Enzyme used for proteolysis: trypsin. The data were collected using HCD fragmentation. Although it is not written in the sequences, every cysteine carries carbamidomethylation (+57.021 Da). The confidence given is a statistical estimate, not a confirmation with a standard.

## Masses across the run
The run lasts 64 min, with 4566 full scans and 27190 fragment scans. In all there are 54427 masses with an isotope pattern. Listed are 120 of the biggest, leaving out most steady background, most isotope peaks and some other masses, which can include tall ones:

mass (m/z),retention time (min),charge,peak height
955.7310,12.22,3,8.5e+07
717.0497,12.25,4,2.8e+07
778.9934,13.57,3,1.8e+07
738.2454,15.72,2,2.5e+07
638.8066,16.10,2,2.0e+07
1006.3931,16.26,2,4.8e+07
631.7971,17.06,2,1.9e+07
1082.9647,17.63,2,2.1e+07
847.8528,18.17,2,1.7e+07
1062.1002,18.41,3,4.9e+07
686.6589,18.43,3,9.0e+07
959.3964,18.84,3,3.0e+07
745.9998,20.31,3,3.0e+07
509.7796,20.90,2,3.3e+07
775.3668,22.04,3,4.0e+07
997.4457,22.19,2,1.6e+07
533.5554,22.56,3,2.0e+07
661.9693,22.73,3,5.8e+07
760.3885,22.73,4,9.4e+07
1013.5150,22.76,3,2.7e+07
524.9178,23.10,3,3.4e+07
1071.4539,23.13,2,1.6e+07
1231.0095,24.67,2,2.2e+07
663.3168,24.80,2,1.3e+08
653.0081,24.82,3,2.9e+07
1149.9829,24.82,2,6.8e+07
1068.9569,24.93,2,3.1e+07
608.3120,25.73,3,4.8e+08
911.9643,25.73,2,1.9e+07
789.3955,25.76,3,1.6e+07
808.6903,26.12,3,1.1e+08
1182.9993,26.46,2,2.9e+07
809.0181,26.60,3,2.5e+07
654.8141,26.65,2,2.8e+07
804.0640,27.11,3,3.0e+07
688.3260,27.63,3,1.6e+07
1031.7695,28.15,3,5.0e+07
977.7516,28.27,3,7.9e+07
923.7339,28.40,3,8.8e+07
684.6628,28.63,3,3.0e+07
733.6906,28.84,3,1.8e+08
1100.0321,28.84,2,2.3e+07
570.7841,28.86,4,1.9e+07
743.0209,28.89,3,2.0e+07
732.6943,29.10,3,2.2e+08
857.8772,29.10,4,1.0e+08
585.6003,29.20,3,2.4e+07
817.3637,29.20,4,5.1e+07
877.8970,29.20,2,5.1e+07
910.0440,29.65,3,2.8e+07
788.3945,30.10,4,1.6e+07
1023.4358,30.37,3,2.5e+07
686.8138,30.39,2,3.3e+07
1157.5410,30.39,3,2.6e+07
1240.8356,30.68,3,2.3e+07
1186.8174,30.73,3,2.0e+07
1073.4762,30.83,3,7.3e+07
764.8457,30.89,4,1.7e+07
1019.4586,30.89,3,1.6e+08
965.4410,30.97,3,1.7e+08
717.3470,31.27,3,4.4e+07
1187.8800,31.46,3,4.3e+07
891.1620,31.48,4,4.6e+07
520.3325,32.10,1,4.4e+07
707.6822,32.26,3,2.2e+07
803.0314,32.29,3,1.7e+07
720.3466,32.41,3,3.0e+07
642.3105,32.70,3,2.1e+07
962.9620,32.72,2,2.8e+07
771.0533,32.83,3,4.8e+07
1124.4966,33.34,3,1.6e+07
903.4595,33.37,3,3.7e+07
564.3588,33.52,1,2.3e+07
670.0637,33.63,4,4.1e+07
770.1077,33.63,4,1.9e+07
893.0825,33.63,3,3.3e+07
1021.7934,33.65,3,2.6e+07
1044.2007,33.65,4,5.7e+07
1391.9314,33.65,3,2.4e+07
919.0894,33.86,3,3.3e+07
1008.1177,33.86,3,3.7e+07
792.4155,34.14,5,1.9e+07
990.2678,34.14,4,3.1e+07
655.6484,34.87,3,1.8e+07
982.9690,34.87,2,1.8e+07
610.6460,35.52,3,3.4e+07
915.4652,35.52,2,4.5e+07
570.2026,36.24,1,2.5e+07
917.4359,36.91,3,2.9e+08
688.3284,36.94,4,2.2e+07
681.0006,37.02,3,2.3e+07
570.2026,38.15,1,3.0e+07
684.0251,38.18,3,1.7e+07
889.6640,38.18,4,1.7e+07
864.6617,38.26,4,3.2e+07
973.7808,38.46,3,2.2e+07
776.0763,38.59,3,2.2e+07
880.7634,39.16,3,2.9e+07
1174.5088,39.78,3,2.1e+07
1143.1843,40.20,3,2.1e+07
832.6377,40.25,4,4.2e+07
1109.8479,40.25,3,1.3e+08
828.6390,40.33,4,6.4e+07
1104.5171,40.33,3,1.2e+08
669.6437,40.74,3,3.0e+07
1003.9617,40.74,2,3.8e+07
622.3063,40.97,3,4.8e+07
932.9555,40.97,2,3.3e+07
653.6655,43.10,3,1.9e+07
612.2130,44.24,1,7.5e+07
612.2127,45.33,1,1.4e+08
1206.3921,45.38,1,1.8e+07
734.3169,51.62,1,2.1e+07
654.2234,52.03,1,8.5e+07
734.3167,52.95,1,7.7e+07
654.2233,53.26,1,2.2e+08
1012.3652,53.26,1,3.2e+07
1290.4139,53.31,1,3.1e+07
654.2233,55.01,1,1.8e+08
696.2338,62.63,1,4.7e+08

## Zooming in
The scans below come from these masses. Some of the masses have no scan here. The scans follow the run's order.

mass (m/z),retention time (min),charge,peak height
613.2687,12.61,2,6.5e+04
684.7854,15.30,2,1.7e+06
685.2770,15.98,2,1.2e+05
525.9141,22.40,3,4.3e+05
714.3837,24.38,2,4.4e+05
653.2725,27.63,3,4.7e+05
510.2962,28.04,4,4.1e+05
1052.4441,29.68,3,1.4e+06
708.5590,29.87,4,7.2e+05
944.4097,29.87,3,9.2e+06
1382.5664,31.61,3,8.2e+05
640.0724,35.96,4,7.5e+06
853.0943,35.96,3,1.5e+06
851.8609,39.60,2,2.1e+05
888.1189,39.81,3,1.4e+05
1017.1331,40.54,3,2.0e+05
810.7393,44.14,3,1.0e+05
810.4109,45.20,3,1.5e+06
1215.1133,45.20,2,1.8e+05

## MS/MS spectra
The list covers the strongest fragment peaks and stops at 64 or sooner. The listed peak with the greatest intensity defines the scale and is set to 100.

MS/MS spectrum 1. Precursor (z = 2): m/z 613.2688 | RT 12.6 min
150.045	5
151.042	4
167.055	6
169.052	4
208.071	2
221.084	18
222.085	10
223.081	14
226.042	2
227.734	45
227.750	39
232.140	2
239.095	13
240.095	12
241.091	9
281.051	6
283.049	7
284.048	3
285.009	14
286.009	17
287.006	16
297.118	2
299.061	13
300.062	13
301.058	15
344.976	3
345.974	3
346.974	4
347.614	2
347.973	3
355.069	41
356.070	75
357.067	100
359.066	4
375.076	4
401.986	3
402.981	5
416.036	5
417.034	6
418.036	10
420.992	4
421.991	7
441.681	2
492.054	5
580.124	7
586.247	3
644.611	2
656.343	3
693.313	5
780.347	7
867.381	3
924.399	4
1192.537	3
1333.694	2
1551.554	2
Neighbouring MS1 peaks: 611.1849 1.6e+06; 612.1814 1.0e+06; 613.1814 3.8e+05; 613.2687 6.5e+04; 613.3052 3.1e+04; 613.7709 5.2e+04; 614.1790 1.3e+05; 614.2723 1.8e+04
Ions assigned:
232.14,y2 +GR
693.31,y7
780.35,y8 +S
867.38,y9 +S
924.40,y10 +G
Ranking: {"ETAGSSGSTSEGR": "90%"}

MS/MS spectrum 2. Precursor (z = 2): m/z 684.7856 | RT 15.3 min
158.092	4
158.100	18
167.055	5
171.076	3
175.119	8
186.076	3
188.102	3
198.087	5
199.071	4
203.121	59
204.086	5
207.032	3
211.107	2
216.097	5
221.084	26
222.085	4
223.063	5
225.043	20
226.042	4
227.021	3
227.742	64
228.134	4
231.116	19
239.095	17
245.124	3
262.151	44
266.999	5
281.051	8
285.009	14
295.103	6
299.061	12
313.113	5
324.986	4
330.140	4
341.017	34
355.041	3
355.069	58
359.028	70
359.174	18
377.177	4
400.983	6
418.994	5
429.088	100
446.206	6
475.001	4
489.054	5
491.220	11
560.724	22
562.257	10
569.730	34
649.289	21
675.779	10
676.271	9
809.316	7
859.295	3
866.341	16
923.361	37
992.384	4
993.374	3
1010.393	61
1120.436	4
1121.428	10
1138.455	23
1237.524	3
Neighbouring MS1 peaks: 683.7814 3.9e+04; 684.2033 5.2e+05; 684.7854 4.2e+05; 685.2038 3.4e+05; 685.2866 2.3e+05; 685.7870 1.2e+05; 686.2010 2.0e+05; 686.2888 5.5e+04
Ions assigned:
175.12,y1 +R
262.15,y2 +S
377.18,y3 +D
491.22,y4 +N
562.26,y5 +A
649.29,y6 +S
809.32,y7 +C
866.34,y8 +G
923.36,y9 +G
1010.39,y10 +S
1138.46,y11 +Q
569.73,y11^2
1237.52,y12 +V
231.12,b2 +MV
359.17,b3 +Q
446.21,b4 +S
992.38,b10
158.09,y1-17
245.12,y2-17
993.37,y10-17
1120.44,y11-18
1121.43,y11-17
560.72,y11-18^2
203.12,a2
675.78,prec-18^2
676.27,prec-17^2
188.10,internal QS-28
198.09,internal QS-18
216.10,internal QS
228.13,internal VQ
330.14,internal QSGG
Ranking: {"MVQSGGCSANDSR": "99%"}

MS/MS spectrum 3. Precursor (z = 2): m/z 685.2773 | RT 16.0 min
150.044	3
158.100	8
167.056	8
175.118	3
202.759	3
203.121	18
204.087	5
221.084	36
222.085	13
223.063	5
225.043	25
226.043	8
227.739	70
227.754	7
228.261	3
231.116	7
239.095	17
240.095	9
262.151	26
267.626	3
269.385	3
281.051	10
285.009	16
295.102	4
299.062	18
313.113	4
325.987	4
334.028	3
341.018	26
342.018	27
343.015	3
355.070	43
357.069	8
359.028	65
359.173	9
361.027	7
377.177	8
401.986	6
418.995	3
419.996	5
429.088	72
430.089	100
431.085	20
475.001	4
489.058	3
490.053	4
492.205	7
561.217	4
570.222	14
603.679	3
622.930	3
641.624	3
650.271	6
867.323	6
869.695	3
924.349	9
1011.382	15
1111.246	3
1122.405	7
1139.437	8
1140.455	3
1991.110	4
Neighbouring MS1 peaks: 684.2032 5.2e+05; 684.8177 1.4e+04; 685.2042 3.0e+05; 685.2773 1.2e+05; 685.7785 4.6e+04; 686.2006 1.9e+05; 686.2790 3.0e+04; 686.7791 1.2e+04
Relative to scan 2, the neutral mass is about 0.98 Da heavier. Recurring here: that scan's b2, b3, y1, y2 and y3. Moved by the same mass: that scan's y4 to 492.21, y6 to 650.27, y8 to 867.32, y9 to 924.35, y10 to 1011.38.
Ions assigned:
175.12,y1 +R
262.15,y2 +S
377.18,y3 +D
492.21,y4 +N(deam)
650.27,y6 +SA
867.32,y8 +GC
924.35,y9 +G
1011.38,y10 +S
1139.44,y11 +Q
570.22,y11^2
231.12,b2 +MV
359.17,b3 +Q
1122.41,y11-17
561.22,y11-18^2
203.12,a2
Ranking: {"MVQSGGCSAN(deam)DSR": "99%"}

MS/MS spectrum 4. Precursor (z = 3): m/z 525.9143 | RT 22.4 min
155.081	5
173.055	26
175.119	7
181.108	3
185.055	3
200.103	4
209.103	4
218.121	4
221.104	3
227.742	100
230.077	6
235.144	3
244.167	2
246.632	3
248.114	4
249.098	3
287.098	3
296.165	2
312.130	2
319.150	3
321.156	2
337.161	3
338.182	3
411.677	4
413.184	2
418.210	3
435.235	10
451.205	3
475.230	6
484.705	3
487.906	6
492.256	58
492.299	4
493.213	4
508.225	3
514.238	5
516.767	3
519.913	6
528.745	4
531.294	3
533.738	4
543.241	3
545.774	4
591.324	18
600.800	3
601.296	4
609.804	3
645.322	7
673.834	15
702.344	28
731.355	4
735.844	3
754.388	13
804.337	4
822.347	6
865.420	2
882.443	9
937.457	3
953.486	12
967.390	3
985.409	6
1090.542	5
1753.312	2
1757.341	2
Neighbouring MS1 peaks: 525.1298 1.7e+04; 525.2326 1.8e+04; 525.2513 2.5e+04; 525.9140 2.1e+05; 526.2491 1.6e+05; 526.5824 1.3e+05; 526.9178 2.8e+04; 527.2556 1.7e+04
Ions assigned:
175.12,y1 +R
338.18,y2 +Y
435.24,y3 +P
218.12,y3^2
492.26,y4 +G
246.63,y4^2
591.32,y5 +V
296.17,y5^2
754.39,y6 +Y
882.44,y7 +Q
953.49,y8 +A
1090.54,y9 +H
545.77,y9^2
609.80,y10^2 +Q
645.32,y11^2 +A
673.83,y12^2 +G
702.34,y13^2 +G
173.06,b2 +DG
230.08,b3 +G
287.10,b4 +G
312.13,b7^2 +AQH
822.35,b9 +AQ
411.68,b9^2
985.41,b10 +Y
493.21,b10^2
321.16,y2-17
418.21,y3-17
475.23,y4-17
865.42,y7-17
601.30,y10-17^2
804.34,b9-18
533.74,b11-18^2
519.91,prec-18^3
155.08,internal GP
181.11,internal HA-28
200.10,internal AQ
209.10,internal HA
337.16,internal AQH
Ranking: {"DGGGAQHAQYVGPYR": "99%"}

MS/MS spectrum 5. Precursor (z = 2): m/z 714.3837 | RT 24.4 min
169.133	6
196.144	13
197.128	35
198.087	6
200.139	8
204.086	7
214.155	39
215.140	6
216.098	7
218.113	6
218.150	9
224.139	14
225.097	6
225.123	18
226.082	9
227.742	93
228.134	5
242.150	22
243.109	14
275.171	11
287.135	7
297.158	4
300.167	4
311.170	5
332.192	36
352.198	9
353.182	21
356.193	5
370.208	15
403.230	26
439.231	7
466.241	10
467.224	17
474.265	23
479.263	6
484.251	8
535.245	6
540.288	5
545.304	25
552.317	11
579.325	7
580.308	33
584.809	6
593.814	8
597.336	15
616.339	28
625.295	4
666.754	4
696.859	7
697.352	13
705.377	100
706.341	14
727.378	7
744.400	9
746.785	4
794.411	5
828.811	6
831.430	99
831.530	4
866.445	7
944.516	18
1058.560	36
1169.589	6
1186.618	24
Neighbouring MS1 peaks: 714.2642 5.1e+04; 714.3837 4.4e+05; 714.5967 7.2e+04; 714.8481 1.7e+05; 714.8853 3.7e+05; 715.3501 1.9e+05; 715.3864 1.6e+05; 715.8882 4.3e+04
Ions assigned:
218.15,y2 +AK
275.17,y3 +G
332.19,y4 +G
403.23,y5 +A
474.27,y6 +A
545.30,y7 +A
616.34,y8 +A
744.40,y9 +Q
831.43,y10 +S
944.52,y11 +I
1058.56,y12 +N
1186.62,y13 +Q
593.81,y13^2
242.15,b2 +QL
370.21,b3 +Q
484.25,b4 +N
597.34,b5 +I
200.14,y2-18
727.38,y9-17
1169.59,y13-17
584.81,y13-18^2
224.14,b2-18
225.12,b2-17
352.20,b3-18
353.18,b3-17
466.24,b4-18
467.22,b4-17
579.33,b5-18
580.31,b5-17
794.41,b7-18
214.16,a2
705.38,prec-18^2
198.09,internal SQ-18
216.10,internal SQ
228.13,internal NI
243.11,internal QN
287.14,internal SQA
356.19,internal LQN
Ranking: {"QLQNISQAAAAGGAK": "99%"}

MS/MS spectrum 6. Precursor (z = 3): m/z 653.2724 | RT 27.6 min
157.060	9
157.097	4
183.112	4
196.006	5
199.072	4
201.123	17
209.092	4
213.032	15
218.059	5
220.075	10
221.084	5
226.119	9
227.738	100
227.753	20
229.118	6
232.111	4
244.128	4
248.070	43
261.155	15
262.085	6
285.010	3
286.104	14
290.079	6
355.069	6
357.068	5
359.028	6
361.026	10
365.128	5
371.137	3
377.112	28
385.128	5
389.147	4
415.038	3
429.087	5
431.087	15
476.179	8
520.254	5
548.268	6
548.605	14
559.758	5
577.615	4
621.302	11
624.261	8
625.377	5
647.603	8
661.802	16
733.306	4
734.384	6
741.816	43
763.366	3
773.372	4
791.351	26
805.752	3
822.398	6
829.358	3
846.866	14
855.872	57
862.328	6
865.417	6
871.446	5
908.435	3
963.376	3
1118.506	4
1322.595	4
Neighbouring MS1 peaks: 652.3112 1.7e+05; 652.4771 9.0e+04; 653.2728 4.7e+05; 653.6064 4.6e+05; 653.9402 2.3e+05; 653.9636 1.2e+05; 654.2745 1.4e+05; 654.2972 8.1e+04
Ions assigned:
261.16,y2 +NK
520.25,y4 +CV
621.30,y5 +T
734.38,y6 +I
871.45,y7 +H
1118.51,y9 +SC
559.76,y9^2
1322.60,y11 +GF
661.80,y11^2
741.82,y12^2 +C
791.35,y13^2 +V
855.87,y14^2 +E
624.26,y15^3 +C
248.07,b2 +SC
377.11,b3 +E
476.18,b4 +V
244.13,y2-17
733.31,y12-17^2
846.87,y14-18^2
220.08,a2
201.12,internal EV-28
218.06,internal CG
229.12,internal EV
262.09,internal TC
290.08,internal CE
365.13,internal CGF
371.14,internal CEV-18
385.13,internal SCH
389.15,internal CEV
Ranking: {"SCEVCGFSCHITCVNK": "99%"}

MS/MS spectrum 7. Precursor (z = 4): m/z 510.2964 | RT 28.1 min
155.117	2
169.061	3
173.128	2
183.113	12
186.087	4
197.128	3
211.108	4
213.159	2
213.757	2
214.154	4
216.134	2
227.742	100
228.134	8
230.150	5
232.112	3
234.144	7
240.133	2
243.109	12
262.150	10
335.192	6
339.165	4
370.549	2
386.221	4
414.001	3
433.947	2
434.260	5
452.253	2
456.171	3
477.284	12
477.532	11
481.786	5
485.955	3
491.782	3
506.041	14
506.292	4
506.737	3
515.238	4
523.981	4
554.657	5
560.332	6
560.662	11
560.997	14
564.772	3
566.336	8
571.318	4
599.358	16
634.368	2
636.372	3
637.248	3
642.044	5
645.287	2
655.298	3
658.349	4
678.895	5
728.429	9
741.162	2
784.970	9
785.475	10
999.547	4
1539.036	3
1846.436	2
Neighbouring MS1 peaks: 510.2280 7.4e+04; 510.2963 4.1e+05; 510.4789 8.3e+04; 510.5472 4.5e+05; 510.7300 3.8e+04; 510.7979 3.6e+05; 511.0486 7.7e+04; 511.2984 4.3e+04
Ions assigned:
234.14,y2 +SK
335.19,y3 +T
434.26,y4 +V
571.32,y5 +H
658.35,y6 +S
386.22,y7^2 +L
999.55,y9 +ID
678.90,y12^2 +TKK
728.43,y13^2 +V
485.96,y13^3
784.97,y14^2 +I
566.34,y15^3 +Q
599.36,y16^3 +V
642.04,y17^3 +Q
481.79,y17^4
243.11,b3 +GGQ
634.37,b12^2
216.13,y2-18
506.04,prec-17^4
506.29,prec-17^4 M+1
785.48,y14^2 M+1
Ranking: {"GGQVQIVTKKIDLSHVTSK": "99%"}

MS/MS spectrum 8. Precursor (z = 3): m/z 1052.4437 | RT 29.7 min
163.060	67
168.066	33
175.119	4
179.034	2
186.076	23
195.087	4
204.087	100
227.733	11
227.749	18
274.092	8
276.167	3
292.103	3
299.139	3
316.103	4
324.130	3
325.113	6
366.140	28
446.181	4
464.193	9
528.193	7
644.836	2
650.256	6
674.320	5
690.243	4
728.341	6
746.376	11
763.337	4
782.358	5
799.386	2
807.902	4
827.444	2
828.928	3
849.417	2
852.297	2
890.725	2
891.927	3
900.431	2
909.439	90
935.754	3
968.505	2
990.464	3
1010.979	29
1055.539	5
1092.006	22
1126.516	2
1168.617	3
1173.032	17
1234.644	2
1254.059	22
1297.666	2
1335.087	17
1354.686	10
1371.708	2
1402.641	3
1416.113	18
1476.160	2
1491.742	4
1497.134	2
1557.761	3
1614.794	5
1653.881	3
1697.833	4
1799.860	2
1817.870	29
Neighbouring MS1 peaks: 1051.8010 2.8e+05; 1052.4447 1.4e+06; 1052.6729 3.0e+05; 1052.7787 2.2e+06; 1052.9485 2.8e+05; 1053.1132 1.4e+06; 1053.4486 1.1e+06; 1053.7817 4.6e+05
Ions assigned:
175.12,y1 +R
276.17,y2 +T
644.84,y11^2
464.19,b3 +YYH
650.26,b5 +GE
763.34,b6 +L
1126.52,b9 +SYL
446.18,b3-18
299.14,a2
168.07,HexNAc-2H2O
186.08,HexNAc-H2O
204.09,HexNAc
366.14,HexHexNAc
528.19,Hex2HexNAc
674.32,Y2^3
728.34,Y3^3
782.36,Y4^3
807.90,Y0^2
909.44,Y1^2
1010.98,Y2^2
1092.01,Y3^2
1173.03,Y4^2
1254.06,Y5^2
1614.79,Y0
1817.87,Y1
195.09,internal HG
324.13,internal HGE
Ranking: {"YYHGELSYLNVTR plus an N-glycan near 1541 Da; its composition is open": "90%"}

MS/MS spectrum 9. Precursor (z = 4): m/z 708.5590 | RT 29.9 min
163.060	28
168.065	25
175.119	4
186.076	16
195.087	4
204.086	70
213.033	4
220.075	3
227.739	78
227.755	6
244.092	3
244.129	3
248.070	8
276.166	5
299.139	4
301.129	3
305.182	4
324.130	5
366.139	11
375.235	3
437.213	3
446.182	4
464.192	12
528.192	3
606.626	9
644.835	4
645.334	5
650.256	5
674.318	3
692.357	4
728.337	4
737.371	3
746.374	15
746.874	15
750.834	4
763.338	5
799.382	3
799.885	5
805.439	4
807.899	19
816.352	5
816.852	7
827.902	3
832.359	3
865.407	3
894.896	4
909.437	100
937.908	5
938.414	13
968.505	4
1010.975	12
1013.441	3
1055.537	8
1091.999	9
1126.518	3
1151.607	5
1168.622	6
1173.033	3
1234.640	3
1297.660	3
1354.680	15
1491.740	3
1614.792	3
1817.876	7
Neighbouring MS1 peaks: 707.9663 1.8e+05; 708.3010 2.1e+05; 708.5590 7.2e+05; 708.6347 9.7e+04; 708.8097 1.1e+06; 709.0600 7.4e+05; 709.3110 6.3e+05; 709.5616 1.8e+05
Ions assigned:
175.12,y1 +R
276.17,y2 +T
375.24,y3 +V
1151.61,y10
644.84,y11^2 +H
464.19,b3 +YYH
650.26,b5 +GE
763.34,b6 +L
1013.44,b8 +SY
1126.52,b9 +L
446.18,b3-18
832.36,b7-18
299.14,a2
168.07,HexNAc-2H2O
186.08,HexNAc-H2O
204.09,HexNAc
366.14,HexHexNAc
528.19,Hex2HexNAc
606.63,Y1^3
674.32,Y2^3
728.34,Y3^3
807.90,Y0^2
909.44,Y1^2
1010.98,Y2^2
1092.00,Y3^2
1173.03,Y4^2
1614.79,Y0
1817.88,Y1
195.09,internal HG
301.13,internal YH
324.13,internal HGE
437.21,internal HGEL
645.33,y11^2 M+1
Ranking: {"YYHGELSYLN(HexNAc2Hex5)VTR": "90%"}

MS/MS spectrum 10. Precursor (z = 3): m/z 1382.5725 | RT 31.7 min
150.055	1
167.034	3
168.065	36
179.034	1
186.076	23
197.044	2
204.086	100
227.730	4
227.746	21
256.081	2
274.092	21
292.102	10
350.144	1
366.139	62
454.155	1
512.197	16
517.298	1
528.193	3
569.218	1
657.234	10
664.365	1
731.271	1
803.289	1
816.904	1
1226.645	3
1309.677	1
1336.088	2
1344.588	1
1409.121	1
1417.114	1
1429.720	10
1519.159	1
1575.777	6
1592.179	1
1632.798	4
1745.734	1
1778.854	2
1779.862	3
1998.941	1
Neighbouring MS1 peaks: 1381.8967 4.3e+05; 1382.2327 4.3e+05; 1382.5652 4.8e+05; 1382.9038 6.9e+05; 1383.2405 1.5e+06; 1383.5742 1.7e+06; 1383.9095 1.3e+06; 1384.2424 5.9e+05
Ions assigned:
517.30,y4
664.37,y5 +F
168.07,HexNAc-2H2O
186.08,HexNAc-H2O
204.09,HexNAc
274.09,NeuAc-H2O
292.10,NeuAc
366.14,HexHexNAc
512.20,HexHexNAcFuc
528.19,Hex2HexNAc
657.23,HexHexNAcNeuAc
816.90,Y2^2
1226.65,Y0
1429.72,Y1
1575.78,Y1+Fuc
1632.80,Y2
1778.85,Y2+Fuc
1779.86,Y2+Fuc M+1
Ranking: {"FIN(HexNAc6Hex6Fuc1NeuAc2)STFLEQK": "90%"}

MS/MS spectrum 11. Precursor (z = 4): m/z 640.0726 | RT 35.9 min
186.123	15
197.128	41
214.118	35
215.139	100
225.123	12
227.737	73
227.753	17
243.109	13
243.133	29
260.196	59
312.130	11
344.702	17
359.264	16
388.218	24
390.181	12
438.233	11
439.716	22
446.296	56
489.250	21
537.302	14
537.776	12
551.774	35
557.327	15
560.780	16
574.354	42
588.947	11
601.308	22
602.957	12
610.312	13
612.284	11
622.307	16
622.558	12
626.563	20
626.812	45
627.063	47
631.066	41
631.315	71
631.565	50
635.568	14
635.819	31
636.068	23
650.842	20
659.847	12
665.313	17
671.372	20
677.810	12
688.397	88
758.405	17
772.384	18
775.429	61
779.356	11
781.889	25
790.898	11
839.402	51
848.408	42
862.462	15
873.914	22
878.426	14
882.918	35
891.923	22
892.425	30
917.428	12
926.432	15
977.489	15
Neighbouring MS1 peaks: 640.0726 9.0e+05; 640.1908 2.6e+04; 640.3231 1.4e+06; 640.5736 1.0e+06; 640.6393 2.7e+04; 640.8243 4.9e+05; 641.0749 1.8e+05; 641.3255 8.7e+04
Ions assigned:
260.20,y2 +LK
359.26,y3 +V
446.30,y4 +S
574.35,y5 +Q
688.40,y6 +N
344.70,y6^2
775.43,y7 +S
388.22,y7^2
862.46,y8 +S
977.49,y9 +D
489.25,y9^2
772.38,y21^3
243.13,b2 +EI
560.78,b10^2
610.31,b11^2 +V
659.85,b12^2 +V
790.90,b14^2 +FD
848.41,b15^2 +D
891.92,b16^2 +S
557.33,y5-17
671.37,y6-17
758.41,y7-17
225.12,b2-18
438.23,b4-18
537.30,b5-18
551.77,b10-18^2
601.31,b11-18^2
650.84,b12-18^2
781.89,b14-18^2
839.40,b15-18^2
882.92,b16-18^2
926.43,b17-18^2
215.14,a2
635.57,prec-18^4
635.82,prec-17^4
186.12,internal VN-28
214.12,internal VN
243.11,internal NQ
636.07,prec-17^4 M+1
892.43,b16^2 M+1
Ranking: {"EIVNVGHSFHVVFDDSSNQSVLK": "99%"}

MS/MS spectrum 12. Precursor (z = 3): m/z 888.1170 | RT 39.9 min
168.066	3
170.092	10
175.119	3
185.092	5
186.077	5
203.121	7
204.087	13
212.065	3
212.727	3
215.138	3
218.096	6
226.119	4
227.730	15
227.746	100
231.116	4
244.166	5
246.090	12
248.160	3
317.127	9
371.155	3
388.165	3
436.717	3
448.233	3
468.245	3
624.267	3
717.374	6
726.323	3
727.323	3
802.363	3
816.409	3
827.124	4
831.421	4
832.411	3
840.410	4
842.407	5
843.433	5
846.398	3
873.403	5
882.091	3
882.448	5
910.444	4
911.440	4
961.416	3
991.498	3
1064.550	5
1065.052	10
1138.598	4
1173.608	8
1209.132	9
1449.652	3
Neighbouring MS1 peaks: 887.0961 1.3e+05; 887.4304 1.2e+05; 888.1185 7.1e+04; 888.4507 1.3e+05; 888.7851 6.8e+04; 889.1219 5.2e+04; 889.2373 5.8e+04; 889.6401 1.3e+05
Ions assigned:
248.16,y2 +TK
717.37,y7
831.42,y8 +N
1173.61,y22^2
1209.13,y23^2 +A
246.09,b2 +NM
317.13,b3 +A
388.17,b4 +A
816.41,b15^2
873.40,b9-18
218.10,a2
882.45,prec-17^3
371.16,internal PSGE
Ranking: {"NMAASTTITVHYLDLSLNPSGEVTK": "90%"}

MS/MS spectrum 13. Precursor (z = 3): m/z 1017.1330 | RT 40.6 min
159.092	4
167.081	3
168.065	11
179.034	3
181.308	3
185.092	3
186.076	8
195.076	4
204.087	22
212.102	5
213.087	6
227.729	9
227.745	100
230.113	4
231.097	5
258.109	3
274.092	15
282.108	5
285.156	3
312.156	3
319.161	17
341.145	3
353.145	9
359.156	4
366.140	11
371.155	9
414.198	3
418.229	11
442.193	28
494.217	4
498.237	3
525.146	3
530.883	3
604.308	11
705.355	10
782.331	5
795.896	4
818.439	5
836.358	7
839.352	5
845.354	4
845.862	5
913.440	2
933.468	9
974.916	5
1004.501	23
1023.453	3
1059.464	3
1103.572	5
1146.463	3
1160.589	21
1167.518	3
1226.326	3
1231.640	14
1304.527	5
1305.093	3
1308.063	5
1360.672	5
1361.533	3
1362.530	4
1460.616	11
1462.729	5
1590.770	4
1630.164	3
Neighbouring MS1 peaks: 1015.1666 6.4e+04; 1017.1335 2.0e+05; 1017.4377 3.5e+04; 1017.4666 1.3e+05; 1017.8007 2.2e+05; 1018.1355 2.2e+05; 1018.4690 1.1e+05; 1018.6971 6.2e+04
Ions assigned:
319.16,y3 +GDK
418.23,y4 +V
604.31,y5 +W
705.36,y6 +T
818.44,y7 +L
933.47,y8 +D
1004.50,y9 +A
1103.57,y10 +V
1160.59,y11 +G
1231.64,y12 +A
1360.67,y13 +E
213.09,b2 +DP
371.16,b4 +SA
442.19,b5 +A
782.33,b8 +PNE
839.35,b9 +G
1304.53,b13
1361.53,b14 +G
1460.62,b15 +V
195.08,b2-18
282.11,b3-18
353.15,b4-18
185.09,a2
414.20,a5
212.10,internal PN
230.11,internal QT
231.10,internal TE
258.11,internal EAG
285.16,internal GVQ
341.15,internal PNE
359.16,internal QTE
159.09,imm. W
1362.53,b14 M+1
Ranking: {"DPSAAPNEGFCSAGVQTEAGVADLTWVGDK": "99%"}

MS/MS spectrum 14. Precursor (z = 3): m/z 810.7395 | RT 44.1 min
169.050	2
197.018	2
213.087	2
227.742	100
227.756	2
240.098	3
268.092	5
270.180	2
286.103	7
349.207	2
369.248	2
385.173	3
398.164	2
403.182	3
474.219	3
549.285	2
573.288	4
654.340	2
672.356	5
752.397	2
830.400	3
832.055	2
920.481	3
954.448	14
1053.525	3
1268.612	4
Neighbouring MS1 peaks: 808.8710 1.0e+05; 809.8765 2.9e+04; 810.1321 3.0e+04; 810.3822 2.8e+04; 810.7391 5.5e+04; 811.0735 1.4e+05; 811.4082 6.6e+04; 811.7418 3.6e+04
Ions assigned:
349.21,y3 +TTK
752.40,y6 +FQQ
954.45,y8 +N(deam)S
1053.53,y9 +V
1268.61,y11 +TN
830.40,y14^2 +YDI
403.18,b4
474.22,b5 +A
573.29,b6 +V
672.36,b7 +V
286.10,b3-18
385.17,b4-18
654.34,b7-18
270.18,internal VAV
369.25,internal VAVV
Ranking: {"DSTVAVVVYDITNVN(deam)SFQQTTK": "85%"}

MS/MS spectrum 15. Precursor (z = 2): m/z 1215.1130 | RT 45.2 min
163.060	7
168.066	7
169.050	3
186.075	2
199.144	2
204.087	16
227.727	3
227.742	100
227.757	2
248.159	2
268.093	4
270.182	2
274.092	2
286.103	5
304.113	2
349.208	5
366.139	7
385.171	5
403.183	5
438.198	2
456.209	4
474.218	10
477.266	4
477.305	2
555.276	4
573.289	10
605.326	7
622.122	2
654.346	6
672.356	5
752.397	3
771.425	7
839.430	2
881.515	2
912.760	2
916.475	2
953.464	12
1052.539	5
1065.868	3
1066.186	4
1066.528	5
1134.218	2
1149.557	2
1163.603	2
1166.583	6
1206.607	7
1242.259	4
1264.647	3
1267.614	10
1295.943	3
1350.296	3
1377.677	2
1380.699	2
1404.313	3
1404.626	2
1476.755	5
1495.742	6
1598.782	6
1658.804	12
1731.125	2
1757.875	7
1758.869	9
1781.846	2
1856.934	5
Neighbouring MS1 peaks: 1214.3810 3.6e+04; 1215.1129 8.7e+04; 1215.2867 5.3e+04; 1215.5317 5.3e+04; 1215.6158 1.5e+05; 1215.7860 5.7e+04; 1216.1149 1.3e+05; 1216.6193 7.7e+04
Compared with scan 14, the neutral mass is about 0.99 Da lighter. The peaks in common include scan 14's b4, b5, b6, b7, y3 and y6. Moved by the same mass: scan 14's y8 to 953.46, y9 to 1052.54, y11 to 1267.61.
Ions assigned:
248.16,y2 +TK
349.21,y3 +T
477.27,y4 +Q
605.33,y5 +Q
752.40,y6 +F
839.43,y7 +S
953.46,y8 +N
1052.54,y9 +V
1166.58,y10 +N
1267.61,y11 +T
1380.70,y12 +I
1495.74,y13 +D
1658.80,y14 +Y
1757.88,y15 +V
1856.93,y16 +V
304.11,b3 +DST
403.18,b4 +V
474.22,b5 +A
573.29,b6 +V
672.36,b7 +V
771.43,b8 +V
1377.68,b13
1476.76,b14 +V
1149.56,y10-17
286.10,b3-18
385.17,b4-18
456.21,b5-18
555.28,b6-18
654.35,b7-18
916.48,b9-18
1206.61,prec-17^2
199.14,internal VV
270.18,internal VAV
1758.87,y15 M+1
Ranking: {"DSTVAVVVYDITNVNSFQQTTK": "99%"}

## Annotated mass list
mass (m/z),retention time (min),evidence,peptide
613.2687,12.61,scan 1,ETAGSSGSTSEGR
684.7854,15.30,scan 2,MVQSGGCSANDSR
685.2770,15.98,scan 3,MVQSGGCSAN(deam)DSR
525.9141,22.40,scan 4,DGGGAQHAQYVGPYR
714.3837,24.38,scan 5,QLQNISQAAAAGGAK
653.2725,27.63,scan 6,SCEVCGFSCHITCVNK
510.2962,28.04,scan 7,GGQVQIVTKKIDLSHVTSK
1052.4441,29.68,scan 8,"YYHGELSYLNVTR with an N-glycan of about 1541 Da, composition not settled"
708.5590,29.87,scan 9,YYHGELSYLN(HexNAc2Hex5)VTR
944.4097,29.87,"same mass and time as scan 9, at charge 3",YYHGELSYLN(HexNAc2Hex5)VTR
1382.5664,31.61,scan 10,FIN(HexNAc6Hex6Fuc1NeuAc2)STFLEQK
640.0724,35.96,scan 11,EIVNVGHSFHVVFDDSSNQSVLK
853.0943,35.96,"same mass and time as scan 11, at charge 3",EIVNVGHSFHVVFDDSSNQSVLK
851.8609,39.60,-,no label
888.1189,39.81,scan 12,NMAASTTITVHYLDLSLNPSGEVTK
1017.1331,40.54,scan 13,DPSAAPNEGFCSAGVQTEAGVADLTWVGDK
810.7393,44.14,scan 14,DSTVAVVVYDITNVN(deam)SFQQTTK
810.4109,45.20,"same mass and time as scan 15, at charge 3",DSTVAVVVYDITNVNSFQQTTK
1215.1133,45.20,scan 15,DSTVAVVVYDITNVNSFQQTTK